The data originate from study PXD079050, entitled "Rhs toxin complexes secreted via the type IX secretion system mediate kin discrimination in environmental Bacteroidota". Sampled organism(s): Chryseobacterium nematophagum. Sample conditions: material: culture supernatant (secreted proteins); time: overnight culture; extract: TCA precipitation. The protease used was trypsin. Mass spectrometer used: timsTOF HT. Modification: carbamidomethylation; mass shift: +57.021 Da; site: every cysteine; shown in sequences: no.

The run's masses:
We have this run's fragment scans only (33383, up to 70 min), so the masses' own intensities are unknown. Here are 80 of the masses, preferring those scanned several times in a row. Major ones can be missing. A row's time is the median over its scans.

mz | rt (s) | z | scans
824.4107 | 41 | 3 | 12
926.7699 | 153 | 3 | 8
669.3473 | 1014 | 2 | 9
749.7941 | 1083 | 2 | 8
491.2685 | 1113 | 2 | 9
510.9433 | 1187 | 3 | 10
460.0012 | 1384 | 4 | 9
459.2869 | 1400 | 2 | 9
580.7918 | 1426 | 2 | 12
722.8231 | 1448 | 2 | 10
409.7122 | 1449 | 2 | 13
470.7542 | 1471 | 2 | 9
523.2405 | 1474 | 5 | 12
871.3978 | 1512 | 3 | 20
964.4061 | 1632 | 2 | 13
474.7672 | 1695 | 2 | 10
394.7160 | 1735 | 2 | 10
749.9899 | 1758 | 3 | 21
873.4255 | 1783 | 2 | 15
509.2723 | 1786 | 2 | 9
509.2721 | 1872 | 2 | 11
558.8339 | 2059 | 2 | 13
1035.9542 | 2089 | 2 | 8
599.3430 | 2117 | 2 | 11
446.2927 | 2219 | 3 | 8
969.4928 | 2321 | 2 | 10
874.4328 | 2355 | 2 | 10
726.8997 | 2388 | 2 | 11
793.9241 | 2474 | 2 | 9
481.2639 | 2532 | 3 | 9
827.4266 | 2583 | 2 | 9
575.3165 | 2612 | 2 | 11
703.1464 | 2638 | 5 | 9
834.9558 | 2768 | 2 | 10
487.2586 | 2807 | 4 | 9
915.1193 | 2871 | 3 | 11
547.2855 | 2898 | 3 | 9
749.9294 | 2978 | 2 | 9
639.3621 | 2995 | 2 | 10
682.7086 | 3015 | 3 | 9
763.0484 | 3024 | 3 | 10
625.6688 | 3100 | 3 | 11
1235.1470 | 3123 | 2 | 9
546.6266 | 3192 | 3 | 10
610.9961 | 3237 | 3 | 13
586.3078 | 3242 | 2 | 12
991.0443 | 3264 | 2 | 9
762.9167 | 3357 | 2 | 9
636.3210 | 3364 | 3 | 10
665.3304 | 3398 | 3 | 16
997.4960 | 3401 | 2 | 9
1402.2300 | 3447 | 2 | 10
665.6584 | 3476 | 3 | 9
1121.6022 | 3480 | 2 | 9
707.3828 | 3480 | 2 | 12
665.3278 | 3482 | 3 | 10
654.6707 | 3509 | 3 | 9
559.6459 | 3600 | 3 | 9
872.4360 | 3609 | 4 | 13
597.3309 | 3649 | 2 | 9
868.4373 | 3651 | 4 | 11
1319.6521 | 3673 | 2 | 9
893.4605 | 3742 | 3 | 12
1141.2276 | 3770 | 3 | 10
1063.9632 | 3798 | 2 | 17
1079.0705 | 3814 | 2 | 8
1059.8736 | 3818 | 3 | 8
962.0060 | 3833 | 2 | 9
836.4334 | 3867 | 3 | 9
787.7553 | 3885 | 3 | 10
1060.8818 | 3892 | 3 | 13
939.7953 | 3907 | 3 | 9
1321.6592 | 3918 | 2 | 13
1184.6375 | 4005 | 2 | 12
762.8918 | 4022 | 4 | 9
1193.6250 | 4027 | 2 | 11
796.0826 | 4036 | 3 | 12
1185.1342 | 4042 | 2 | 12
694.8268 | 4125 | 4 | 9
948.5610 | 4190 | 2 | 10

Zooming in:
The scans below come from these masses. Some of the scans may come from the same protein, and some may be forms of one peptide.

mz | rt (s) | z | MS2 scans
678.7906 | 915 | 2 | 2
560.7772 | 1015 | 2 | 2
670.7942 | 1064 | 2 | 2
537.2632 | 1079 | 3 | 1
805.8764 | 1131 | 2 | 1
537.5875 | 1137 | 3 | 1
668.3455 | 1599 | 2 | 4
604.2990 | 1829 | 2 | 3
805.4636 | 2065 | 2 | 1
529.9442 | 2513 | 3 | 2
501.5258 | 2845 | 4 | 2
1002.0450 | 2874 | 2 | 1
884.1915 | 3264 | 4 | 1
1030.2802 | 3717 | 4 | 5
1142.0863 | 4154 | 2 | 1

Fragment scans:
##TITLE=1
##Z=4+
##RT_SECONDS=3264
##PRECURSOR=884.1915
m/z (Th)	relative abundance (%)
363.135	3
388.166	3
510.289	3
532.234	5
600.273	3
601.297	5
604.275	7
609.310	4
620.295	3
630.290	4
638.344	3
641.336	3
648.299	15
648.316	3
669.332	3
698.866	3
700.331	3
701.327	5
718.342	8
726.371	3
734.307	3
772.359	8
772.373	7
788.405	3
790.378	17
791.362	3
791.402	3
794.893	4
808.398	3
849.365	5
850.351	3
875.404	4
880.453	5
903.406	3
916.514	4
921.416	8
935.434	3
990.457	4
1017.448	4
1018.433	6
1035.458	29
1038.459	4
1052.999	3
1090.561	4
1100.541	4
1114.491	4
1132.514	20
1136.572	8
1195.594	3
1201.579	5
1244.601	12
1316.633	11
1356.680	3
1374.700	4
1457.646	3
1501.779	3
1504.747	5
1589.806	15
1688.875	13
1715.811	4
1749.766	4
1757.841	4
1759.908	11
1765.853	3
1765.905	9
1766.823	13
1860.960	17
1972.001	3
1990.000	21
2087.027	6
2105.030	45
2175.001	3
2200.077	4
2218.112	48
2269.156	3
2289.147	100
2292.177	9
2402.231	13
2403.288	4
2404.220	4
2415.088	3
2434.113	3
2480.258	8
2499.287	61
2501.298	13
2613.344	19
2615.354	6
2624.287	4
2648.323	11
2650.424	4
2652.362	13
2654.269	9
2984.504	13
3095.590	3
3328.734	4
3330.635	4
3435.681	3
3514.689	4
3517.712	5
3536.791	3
Suggested sequence: SVSM(ox)QVAAMNPIALDETAVSQETIDKELEIER, probability 99%
Annotated peaks:
363.135: int. SM(ox)Q
388.166: int. AAMN
510.289: int. PIALD
630.290: b6-H2O
648.299: b6
701.327: b7-H2O
772.359: b8-H2O
790.378: b8
880.453: y15 2+
903.406: b9-H2O
916.514: y7
921.416: b9
1017.448: b10-H2O
1018.433: b10-NH3
1035.458: b10
1100.541: y19-H2O 2+
1114.491: b11-H2O
1132.514: b11
1136.572: y20-NH3 2+
1316.633: b13
1374.700: y11
1589.806: y13
1688.875: y14
1759.908: y15
1860.960: y16
1972.001: y17-H2O
1990.000: y17
2087.027: y18-H2O
2105.030: y18
2200.077: y19-H2O
2218.112: y19
2289.147: y20
2402.231: y21
2499.287: y22
2613.344: y23
3095.590: y28-H2O
3330.635: y30-NH3

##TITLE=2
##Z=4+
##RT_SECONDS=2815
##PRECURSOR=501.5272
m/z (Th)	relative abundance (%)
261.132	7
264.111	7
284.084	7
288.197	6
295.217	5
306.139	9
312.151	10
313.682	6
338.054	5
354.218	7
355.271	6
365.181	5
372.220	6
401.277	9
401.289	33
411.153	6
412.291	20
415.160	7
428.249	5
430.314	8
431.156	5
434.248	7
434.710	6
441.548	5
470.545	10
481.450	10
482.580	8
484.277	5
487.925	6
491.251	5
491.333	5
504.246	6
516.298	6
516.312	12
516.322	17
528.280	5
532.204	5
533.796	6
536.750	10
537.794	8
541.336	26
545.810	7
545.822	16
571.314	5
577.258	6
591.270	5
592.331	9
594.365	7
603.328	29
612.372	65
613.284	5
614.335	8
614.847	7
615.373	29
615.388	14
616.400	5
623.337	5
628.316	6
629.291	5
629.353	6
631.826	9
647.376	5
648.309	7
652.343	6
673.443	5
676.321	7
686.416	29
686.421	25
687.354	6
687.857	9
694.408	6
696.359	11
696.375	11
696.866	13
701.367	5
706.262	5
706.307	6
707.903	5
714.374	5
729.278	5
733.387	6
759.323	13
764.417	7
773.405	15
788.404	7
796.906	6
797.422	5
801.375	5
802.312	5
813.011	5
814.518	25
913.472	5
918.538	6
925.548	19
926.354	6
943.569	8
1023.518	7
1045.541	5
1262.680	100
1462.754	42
Suggested sequence: KALVEAEGDFEKAVDILR, probability 99%
Annotated peaks:
295.217: b3-H2O
401.289: y3
412.291: b4
428.249: int. EKAV
516.312: y4
541.336: b5
545.822: y9 2+
594.365: b6-H2O
603.328: y10 2+
612.372: b6
615.388: y5
623.337: y11-NH3 2+
686.421: y6
687.354: y12-H2O 2+
687.857: y12-NH3 2+
696.359: y12 2+
696.866: y12 2+ isotope
814.518: y7
913.472: b9
925.548: y8-H2O
943.569: y8
1262.680: y11
1462.754: y13

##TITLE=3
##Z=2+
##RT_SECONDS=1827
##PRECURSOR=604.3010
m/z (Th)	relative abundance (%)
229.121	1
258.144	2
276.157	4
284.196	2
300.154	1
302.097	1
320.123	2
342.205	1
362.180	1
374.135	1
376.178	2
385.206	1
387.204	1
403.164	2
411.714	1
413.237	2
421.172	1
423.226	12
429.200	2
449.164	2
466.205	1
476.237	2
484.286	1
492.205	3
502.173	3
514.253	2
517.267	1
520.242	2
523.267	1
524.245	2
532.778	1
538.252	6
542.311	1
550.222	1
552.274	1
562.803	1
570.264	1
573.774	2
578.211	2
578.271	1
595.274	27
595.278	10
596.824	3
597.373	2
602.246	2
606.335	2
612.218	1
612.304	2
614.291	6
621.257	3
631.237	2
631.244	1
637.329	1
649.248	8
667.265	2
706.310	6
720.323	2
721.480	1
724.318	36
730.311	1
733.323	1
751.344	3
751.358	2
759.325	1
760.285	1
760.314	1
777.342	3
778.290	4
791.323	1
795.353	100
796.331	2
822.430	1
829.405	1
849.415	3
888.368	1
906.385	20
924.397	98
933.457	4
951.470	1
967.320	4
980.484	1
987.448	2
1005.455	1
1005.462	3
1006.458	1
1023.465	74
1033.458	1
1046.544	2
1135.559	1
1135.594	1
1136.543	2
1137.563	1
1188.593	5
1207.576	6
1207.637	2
Suggested sequence: ALVEAEGDFEK, probability 99%
Annotated peaks:
258.144: y2-H2O
276.157: y2
284.196: b3
300.154: int. VEA
302.097: int. EGD
320.123: int. GDF
342.205: int. LVE
413.237: b4
423.226: y3
429.200: int. VEAE
449.164: int. EGDF
520.242: y4-H2O
538.252: y4
595.274: y5
706.310: y6-H2O
724.318: y6
777.342: y7-H2O
795.353: y7
906.385: y8-H2O
924.397: y8
1005.455: y9-H2O
1006.458: y9-H2O isotope
1023.465: y9
1136.543: y10

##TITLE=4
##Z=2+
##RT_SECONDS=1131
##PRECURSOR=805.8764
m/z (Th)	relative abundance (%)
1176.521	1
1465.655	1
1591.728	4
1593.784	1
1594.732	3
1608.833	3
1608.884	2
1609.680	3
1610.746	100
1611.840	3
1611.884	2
Suggested sequence: LRNQ(deam)TGAGMMDCKK, probability 20%; LRN(deam)QTGAGMMDCKK, probability 15%
Annotated peaks (top candidate):
1176.521: b11
1610.746: precursor

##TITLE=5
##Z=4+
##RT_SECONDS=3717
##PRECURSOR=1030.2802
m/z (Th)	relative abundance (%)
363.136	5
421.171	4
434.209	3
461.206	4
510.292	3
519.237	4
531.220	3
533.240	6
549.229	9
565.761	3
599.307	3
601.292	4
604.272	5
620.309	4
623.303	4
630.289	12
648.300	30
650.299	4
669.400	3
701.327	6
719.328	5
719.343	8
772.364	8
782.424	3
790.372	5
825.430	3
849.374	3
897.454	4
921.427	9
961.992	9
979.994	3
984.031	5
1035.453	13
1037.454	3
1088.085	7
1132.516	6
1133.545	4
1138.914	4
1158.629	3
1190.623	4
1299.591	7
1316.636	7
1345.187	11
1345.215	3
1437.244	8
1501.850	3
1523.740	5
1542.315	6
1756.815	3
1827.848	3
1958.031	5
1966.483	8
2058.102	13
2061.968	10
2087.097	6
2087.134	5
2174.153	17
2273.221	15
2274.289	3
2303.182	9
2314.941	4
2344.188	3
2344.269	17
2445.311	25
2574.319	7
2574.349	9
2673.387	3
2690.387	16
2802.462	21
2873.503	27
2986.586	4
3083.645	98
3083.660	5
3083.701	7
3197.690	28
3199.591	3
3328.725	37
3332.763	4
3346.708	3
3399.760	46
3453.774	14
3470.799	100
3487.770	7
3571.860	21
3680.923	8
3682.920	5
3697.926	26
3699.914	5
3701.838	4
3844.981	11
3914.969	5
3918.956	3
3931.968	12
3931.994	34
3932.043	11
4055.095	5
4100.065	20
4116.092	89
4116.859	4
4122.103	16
Compared with scan 1, the neutral mass is about 584.35 Da heavier. The peaks in common include that scan's b6, b8, b9, b10, b11 and b13. Moved by the same mass: scan 1's y13 to 2174.153 (y18 here), y14 to 2273.221 (y19 here), y15 to 2344.269 (y20 here), y16 to 2445.311 (y21 here), y17 to 2574.349 (y22 here).
Suggested sequence: SVSM(ox)QVAAMNPIALDETAVSQETIDKELEIERELLTK, probability 99%
Annotated peaks:
363.136: int. SM(ox)Q
421.171: b4
510.292: int. PIALD
531.220: b5-H2O
549.229: b5
620.309: a6
630.289: b6-H2O
648.300: b6
701.327: b7-H2O
719.343: b7
772.364: b8-H2O
790.372: b8
921.427: b9
961.992: y34 4+
1035.453: b10
1132.516: b11
1190.623: y32 3+
1299.591: b13-NH3
1316.636: b13
1345.187: y23 2+
1437.244: y25 2+
1542.315: y27 2+
1756.815: b17-H2O
1827.848: b18-H2O
1966.483: y35 2+
2087.134: y17
2174.153: y18
2273.221: y19
2344.269: y20
2445.311: y21
2574.349: y22
2802.462: y24
2873.503: y25
2986.586: y26
3083.645: y27
3197.690: y28
3328.725: y29
3399.760: y30
3453.774: y31-NH3
3470.799: y31
3680.923: y33-NH3
3697.926: y33
3844.981: y34
3914.969: y35-NH3
3931.994: y35

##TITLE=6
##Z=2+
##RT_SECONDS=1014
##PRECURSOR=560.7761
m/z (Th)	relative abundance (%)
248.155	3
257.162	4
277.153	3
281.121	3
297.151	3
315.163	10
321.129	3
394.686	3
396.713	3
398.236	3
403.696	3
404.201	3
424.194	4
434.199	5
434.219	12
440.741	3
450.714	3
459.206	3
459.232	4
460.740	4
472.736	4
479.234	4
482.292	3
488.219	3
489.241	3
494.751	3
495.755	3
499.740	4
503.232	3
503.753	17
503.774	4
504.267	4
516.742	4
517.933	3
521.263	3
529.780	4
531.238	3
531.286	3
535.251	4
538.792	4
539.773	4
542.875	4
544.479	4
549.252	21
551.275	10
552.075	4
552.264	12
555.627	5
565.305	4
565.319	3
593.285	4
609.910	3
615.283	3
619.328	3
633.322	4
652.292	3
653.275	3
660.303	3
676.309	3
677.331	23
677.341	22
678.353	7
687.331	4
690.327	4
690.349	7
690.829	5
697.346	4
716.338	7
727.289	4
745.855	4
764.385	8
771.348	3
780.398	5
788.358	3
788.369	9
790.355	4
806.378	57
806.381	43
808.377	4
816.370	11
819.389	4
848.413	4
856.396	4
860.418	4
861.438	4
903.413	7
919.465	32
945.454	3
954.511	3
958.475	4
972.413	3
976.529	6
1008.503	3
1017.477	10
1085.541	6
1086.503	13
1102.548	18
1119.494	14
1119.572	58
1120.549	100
Suggested sequence: NSIEKDCVR, probability 99%
Annotated peaks:
257.162: y2-NH3
297.151: b3-H2O
315.163: b3
394.686: y6-H2O 2+
403.696: y6 2+
434.219: y3
494.751: y8-H2O 2+
503.232: int. KDCV
503.753: y8 2+
531.238: y4-H2O
549.252: y4
552.264: precursor-NH3 2+
677.341: y5
687.331: b6
788.369: y6-H2O
806.381: y6
919.465: y7
1120.549: precursor

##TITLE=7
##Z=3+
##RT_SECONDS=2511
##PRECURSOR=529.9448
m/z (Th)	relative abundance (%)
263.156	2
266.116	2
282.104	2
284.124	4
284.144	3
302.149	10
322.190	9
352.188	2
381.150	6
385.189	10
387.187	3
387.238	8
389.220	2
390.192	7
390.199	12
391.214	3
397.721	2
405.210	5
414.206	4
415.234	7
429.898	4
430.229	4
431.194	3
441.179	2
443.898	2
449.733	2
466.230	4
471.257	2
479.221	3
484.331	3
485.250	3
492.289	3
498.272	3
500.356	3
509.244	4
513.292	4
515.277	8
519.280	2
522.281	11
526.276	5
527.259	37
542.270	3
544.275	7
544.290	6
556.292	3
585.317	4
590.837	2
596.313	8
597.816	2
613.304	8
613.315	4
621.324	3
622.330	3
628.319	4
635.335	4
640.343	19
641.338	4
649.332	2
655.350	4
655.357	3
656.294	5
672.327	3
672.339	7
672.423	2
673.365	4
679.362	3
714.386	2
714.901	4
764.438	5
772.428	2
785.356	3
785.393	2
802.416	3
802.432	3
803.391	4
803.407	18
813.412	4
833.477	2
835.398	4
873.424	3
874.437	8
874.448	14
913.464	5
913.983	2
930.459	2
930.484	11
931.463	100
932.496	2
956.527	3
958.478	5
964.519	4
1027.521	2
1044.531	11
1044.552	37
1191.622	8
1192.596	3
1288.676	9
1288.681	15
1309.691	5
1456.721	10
Suggested sequence: IEGPFLGAYIHAGN(deam)K, probability 95%
Annotated peaks:
266.116: int. EGP-H2O
284.124: int. EGP
302.149: int. GPF
322.190: int. IHA
381.150: int. HAGN(deam)
389.220: int. FLGA
390.199: y4
415.234: int. GPFL
430.229: y12 3+
431.194: int. EGPF
466.230: y9 2+
485.250: int. AYIH
526.276: b5-H2O
527.259: y5
544.275: b5
596.313: y11 2+
635.335: b12 2+
640.343: y6
649.332: int. PFLGAY
714.386: b7
803.407: y7
874.437: y8
930.484: b9-H2O
931.463: y9
1027.521: y10-NH3
1044.552: y10
1191.622: y11
1288.676: y12
1456.721: y14-H2O

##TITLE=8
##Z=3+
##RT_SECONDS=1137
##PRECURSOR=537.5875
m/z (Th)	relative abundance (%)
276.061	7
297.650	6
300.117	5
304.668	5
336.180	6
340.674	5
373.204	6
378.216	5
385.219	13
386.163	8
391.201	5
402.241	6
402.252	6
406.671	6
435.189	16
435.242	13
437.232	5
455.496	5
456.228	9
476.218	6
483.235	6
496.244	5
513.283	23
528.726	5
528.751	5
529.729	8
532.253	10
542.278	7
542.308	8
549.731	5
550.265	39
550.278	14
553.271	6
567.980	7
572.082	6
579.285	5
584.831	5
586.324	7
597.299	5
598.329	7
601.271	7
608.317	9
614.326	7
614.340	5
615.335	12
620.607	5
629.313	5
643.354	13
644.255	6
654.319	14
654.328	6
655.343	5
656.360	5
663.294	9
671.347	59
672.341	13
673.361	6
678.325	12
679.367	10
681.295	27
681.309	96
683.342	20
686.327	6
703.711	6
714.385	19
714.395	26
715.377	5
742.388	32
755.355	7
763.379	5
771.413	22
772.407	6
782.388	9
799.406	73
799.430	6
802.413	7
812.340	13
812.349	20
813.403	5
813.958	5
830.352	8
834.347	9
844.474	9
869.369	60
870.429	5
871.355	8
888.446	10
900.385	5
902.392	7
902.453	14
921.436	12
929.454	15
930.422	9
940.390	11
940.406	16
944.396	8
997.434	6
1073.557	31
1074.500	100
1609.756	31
Suggested sequence: LRN(deam)QTGAGMMDCKK, probability 90%; LRNQ(deam)TGAGMMDCKK, probability 5%
Annotated peaks (top candidate):
336.180: b6 2+
385.219: b3
391.201: b8-H2O 2+
435.189: y7 2+
435.242: y3
513.283: b4
532.253: y4-H2O
550.265: y4
597.299: b5-NH3
614.326: b5
643.354: a6
654.319: b6-NH3
663.294: y5-H2O
671.347: b6
681.309: y5
714.395: a7
742.388: b7
771.413: a8
782.388: b8-NH3
799.406: b8
812.349: y6
869.369: y7
940.406: y8
997.434: y9

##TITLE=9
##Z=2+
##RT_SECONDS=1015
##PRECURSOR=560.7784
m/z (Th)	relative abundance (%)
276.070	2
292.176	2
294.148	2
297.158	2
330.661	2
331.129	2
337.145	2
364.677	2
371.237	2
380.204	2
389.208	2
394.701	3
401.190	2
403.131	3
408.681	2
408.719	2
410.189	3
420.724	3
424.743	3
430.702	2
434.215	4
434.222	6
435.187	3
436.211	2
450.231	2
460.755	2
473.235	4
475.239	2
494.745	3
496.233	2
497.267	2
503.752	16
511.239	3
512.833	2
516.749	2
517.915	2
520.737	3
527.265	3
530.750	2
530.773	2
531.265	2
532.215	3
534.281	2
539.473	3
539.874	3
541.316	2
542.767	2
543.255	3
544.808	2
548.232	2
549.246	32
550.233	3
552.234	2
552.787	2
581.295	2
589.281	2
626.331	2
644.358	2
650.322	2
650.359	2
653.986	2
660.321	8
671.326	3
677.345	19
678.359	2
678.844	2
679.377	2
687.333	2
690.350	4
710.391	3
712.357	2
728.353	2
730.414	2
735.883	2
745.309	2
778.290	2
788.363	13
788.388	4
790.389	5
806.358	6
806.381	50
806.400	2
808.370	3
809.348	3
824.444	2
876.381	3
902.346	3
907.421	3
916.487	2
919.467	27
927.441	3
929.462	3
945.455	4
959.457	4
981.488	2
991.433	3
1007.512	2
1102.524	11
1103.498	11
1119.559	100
Same precursor as scan 6 and at about the same time. Shared peaks include scan 6's b6, y3, y4, y5, y6, y7 and y8 2+.
Suggested sequence: NSIEKDCVR, probability 99%
Annotated peaks:
297.158: b3-H2O
330.661: y5-NH3 2+
434.215: y3
494.745: y8-H2O 2+
503.752: y8 2+
532.215: y4-NH3
549.246: y4
660.321: y5-NH3
677.345: y5
687.333: b6
788.363: y6-H2O
806.381: y6
919.467: y7

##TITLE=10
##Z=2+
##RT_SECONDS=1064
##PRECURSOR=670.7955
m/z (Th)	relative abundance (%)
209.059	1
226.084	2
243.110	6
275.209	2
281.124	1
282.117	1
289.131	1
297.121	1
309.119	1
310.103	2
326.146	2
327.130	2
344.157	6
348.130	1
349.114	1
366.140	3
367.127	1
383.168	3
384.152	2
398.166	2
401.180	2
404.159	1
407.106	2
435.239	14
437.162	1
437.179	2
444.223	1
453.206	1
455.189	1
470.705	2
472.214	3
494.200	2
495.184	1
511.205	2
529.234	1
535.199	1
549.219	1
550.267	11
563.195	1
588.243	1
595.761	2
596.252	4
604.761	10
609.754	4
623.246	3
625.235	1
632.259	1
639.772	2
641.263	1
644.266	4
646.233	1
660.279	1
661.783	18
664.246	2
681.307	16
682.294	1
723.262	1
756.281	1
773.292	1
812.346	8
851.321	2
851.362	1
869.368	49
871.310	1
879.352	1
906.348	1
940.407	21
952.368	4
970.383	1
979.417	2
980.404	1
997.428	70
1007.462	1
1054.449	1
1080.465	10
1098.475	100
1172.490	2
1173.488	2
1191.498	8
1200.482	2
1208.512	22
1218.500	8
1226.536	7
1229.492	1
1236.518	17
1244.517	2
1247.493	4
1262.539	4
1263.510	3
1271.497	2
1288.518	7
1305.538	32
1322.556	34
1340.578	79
Relative to scan 8, the neutral mass is about 270.16 Da lighter. The peaks in common include that scan's y3, y4, y5, y6, y7, y8 and y9. Moved by the same mass: scan 8's b5 to 344.157 (b3 here), b6 to 401.180 (b4 here), b7 to 472.214 (b5 here), b8 to 529.234 (b6 here).
Suggested sequence: NQTGAGMMDCKK, probability 99%
Annotated peaks:
226.084: b2-NH3
243.110: b2
275.209: y2
289.131: int. CK
326.146: b3-H2O
327.130: b3-NH3
344.157: b3
383.168: b4-H2O
384.152: b4-NH3
398.166: y6-NH3 2+
401.180: b4
404.159: int. DCK
407.106: int. MDC
435.239: y3
444.223: a5
455.189: b5-NH3
470.705: y8 2+
472.214: b5
529.234: b6
535.199: int. MDCK
550.267: y4
604.761: y11-H2O 2+
660.279: b7
661.783: precursor-H2O 2+
681.307: y5
812.346: y6
851.362: y7-H2O
869.368: y7
906.348: b9
940.407: y8
979.417: y9-H2O
980.404: y9-NH3
997.428: y9
1080.465: y10-H2O
1098.475: y10
1226.536: y11
1340.578: precursor

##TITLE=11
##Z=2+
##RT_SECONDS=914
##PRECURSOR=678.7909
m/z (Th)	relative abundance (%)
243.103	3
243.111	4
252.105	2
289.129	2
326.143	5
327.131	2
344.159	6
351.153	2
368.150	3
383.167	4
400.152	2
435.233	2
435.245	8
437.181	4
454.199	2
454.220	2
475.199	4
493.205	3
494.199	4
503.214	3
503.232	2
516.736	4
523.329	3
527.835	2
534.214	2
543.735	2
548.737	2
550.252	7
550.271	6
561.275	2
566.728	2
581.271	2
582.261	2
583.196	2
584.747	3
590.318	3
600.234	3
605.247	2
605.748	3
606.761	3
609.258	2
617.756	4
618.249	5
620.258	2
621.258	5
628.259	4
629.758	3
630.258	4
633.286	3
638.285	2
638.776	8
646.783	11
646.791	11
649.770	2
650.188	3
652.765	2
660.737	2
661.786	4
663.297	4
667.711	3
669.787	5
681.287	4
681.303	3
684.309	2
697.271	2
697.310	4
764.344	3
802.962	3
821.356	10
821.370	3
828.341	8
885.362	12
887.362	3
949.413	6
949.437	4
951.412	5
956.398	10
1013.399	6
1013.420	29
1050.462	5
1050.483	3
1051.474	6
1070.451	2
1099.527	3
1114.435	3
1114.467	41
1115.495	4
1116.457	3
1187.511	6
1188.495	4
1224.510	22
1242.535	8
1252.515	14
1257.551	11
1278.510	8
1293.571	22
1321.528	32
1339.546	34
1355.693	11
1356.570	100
Against scan 10, the neutral mass is about 15.99 Da heavier. Recurring here: scan 10's b2, b3, y3, y4 and y5. Shifted by that mass: scan 10's y6 to 828.341, y7 to 885.362, y8 to 956.398, y9 to 1013.420, y10 to 1114.467.
Suggested sequence: NQTGAGM(ox)MDCKK, probability 75%; NQTGAGMM(ox)DCKK, probability 20%
Annotated peaks (top candidate):
243.111: b2
326.143: b3-H2O
327.131: b3-NH3
344.159: b3
383.167: b4-H2O
435.233: y3
454.199: b5-H2O
548.737: y10-H2O 2+
550.271: y4
605.748: b11 2+
646.791: precursor-CH4SO 2+
663.297: y5-H2O
669.787: precursor-H2O 2+
681.303: y5
764.344: y6-CH4SO
821.370: y7-CH4SO
828.341: y6
885.362: y7
956.398: y8
1013.420: y9
1114.467: y10
1224.510: y11-H2O
1242.535: y11
1356.570: precursor

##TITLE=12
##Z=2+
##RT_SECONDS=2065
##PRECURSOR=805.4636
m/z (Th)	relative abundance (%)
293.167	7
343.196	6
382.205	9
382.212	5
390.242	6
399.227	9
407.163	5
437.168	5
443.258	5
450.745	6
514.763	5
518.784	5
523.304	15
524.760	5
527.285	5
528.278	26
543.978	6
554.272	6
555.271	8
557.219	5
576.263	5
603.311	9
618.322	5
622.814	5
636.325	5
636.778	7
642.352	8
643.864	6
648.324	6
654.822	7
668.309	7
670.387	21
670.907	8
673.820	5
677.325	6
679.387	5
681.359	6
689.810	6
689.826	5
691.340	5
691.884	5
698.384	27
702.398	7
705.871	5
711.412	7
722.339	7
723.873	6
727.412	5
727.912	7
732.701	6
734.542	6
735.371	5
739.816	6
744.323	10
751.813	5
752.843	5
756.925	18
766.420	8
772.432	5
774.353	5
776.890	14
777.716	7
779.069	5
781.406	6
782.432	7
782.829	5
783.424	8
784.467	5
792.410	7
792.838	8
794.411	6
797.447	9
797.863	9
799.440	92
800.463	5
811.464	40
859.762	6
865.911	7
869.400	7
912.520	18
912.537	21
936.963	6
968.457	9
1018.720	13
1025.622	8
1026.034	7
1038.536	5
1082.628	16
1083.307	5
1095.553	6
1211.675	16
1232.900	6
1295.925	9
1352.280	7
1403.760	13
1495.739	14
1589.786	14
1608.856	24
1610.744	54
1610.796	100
Suggested sequence: GVNKEGILPGGLNVSR, probability 99%
Annotated peaks:
382.205: b4-NH3
399.227: b4
528.278: b5
670.387: y13 2+
681.359: b7-NH3
698.384: b7
702.398: y7
727.412: y14 2+
727.912: y14 2+ isotope
799.440: y8
811.464: b8
912.520: y9
1025.622: y10
1082.628: y11
1211.675: y12

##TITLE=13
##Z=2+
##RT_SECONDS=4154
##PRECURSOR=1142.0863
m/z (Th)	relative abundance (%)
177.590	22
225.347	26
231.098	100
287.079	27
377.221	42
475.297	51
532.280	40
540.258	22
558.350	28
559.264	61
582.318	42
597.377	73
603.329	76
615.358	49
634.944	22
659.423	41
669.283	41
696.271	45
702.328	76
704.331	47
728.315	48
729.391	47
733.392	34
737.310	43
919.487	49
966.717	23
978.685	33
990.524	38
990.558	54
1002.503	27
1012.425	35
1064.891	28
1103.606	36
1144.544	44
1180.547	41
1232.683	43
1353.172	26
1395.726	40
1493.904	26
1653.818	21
Suggested sequence: NEAFIELAYELAEMAIVAASK, probability 90%
Annotated peaks:
919.487: y9
990.524: y10
1103.606: y11
1180.547: b10

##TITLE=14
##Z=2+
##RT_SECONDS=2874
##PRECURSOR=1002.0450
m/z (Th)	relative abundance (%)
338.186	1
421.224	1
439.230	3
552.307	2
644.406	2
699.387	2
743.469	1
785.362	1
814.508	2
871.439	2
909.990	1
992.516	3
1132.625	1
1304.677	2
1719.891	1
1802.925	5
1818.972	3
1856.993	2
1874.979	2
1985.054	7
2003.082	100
Suggested sequence: ALVEAEGDFEKAVDILRK, probability 90%
Annotated peaks:
644.406: y5
743.469: y6
785.362: b8
814.508: y7
909.990: y16 2+
1719.891: y15
1818.972: y16
1856.993: b17
2003.082: precursor

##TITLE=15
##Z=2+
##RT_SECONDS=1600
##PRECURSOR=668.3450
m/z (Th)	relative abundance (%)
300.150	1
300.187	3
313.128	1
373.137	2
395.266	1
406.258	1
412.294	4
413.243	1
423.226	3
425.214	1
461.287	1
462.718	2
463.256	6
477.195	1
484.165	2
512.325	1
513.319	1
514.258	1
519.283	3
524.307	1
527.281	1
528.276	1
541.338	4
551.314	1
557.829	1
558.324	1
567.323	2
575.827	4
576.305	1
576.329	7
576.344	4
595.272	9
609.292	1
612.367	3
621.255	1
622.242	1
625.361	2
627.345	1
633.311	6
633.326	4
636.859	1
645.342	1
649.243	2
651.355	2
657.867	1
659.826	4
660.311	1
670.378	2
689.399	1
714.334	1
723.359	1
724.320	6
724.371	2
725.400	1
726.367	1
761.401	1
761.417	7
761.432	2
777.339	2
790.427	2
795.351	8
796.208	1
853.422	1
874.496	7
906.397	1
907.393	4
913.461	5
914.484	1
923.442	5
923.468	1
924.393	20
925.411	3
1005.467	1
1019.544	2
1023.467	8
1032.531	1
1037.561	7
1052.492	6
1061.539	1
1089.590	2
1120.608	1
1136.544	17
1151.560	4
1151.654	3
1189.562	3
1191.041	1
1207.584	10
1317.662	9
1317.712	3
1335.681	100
Compared with scan 3, the neutral mass is about 128.09 Da heavier. The peaks in common include that scan's y3, y5, y6, y7, y8, y9 and y10. Moved by the same mass: that scan's b3 to 412.294 (b4 here), b4 to 541.338 (b5 here).
Suggested sequence: KALVEAEGDFEK, probability 99%
Annotated peaks:
373.137: int. AEGD
395.266: b4-NH3
412.294: b4
423.226: y3
524.307: b5-NH3
541.338: b5
595.272: y5
612.367: b6
659.826: precursor-NH3 2+
724.320: y6
777.339: y7-H2O
795.351: y7
906.397: y8-H2O
913.461: b9
924.393: y8
1005.467: y9-H2O
1023.467: y9
1136.544: y10
1189.562: b11
1207.584: y11
1335.681: precursor
Another precursor seems to contribute: SVIYIKGNVDTK/2 at m/z 668.88, with b4 463.256, y7 761.417, y8 874.496, y9 1037.561, b10 1089.590

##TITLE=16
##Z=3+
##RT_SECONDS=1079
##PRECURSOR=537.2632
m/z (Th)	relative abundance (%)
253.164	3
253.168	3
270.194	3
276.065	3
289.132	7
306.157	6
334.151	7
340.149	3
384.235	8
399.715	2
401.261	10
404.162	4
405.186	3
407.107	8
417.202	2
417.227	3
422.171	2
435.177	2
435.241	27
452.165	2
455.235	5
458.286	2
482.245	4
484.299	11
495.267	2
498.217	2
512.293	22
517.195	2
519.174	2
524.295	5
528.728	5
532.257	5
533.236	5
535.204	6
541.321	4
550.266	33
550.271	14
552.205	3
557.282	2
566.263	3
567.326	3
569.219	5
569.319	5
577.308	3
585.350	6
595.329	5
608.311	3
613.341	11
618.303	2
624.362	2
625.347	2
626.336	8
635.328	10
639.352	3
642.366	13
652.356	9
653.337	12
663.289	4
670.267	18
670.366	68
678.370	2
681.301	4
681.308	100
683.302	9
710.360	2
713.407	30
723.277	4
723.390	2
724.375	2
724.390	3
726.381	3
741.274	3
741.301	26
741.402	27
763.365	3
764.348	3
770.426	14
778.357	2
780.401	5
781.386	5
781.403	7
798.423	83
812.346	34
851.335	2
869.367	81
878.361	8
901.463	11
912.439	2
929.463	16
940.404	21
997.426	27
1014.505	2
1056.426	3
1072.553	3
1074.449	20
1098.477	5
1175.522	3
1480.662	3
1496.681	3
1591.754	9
Relative to scan 8, this peptide measures about 0.97 Da lighter. Recurring here: that scan's y3, y4, y5, y6, y7, y8 and y9. Moved by the same mass: scan 8's b5 to 613.341, b6 to 670.366, b7 to 741.402, b8 to 798.423.
Suggested sequence: LRNQTGAGMMDCKK, probability 99%
Annotated peaks:
253.168: b2-NH3
270.194: b2
276.065: int. DC
289.132: int. CK
384.235: b3
399.715: b8 2+
404.162: int. DCK
407.107: int. MDC
417.227: y3-H2O
435.241: y3
484.299: a4
495.267: b4-NH3
512.293: b4
532.257: y4-H2O
533.236: y4-NH3
535.204: int. MDCK
550.266: y4
585.350: a5
595.329: b5-H2O
613.341: b5
642.366: a6
652.356: b6-H2O
653.337: b6-NH3
663.289: y5-H2O
670.366: b6
681.308: y5
713.407: a7
723.390: b7-H2O
724.375: b7-NH3
741.402: b7
770.426: a8
781.403: b8-NH3
798.423: b8
812.346: y6
869.367: y7
901.463: a9
912.439: b9-NH3
929.463: b9
940.404: y8
997.426: y9
1098.477: y10
1175.522: b11
1496.681: y13

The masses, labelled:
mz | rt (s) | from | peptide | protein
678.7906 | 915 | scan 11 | NQTGAGM(ox)MDCKK (site uncertain) | tsf
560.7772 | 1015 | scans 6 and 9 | NSIEKDCVR | L-serine dehydratase (A0A3M7TL35)
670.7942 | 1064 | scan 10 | NQTGAGMMDCKK | tsf
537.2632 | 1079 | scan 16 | LRNQTGAGMMDCKK | tsf
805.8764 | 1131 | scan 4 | LRNQ(deam)TGAGMMDCKK (only a guess) | tsf, if the peptide is right
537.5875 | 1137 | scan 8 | LRN(deam)QTGAGMMDCKK (site uncertain) | tsf
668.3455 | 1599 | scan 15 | KALVEAEGDFEK | tsf
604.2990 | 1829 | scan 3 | ALVEAEGDFEK | tsf
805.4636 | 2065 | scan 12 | GVNKEGILPGGLNVSR | L-serine dehydratase (A0A3M7TL35)
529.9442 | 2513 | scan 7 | IEGPFLGAYIHAGN(deam)K | tsf
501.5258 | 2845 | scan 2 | KALVEAEGDFEKAVDILR | tsf
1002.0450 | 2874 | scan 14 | ALVEAEGDFEKAVDILRK | tsf
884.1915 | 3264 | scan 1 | SVSM(ox)QVAAMNPIALDETAVSQETIDKELEIER | tsf
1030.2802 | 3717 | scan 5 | SVSM(ox)QVAAMNPIALDETAVSQETIDKELEIERELLTK | tsf
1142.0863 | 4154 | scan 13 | NEAFIELAYELAEMAIVAASK | tsf

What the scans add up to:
- Scans 1, 2, 3, 5, 7, 8, 10, 11, 13, 14, 15 and 16: 10 peptides of Elongation factor Ts (tsf, A0A3M7L7Q4). These scans cover residues 12-43, 88-108, 144-158 and 178-214 of its 273 residues. Scan 4 may belong here too.
- Scans 6, 9 and 12: 2 peptides of L-serine dehydratase (D1631_13620, A0A3M7TL35). These scans cover residues 159-167 and 225-240 of its 472 residues.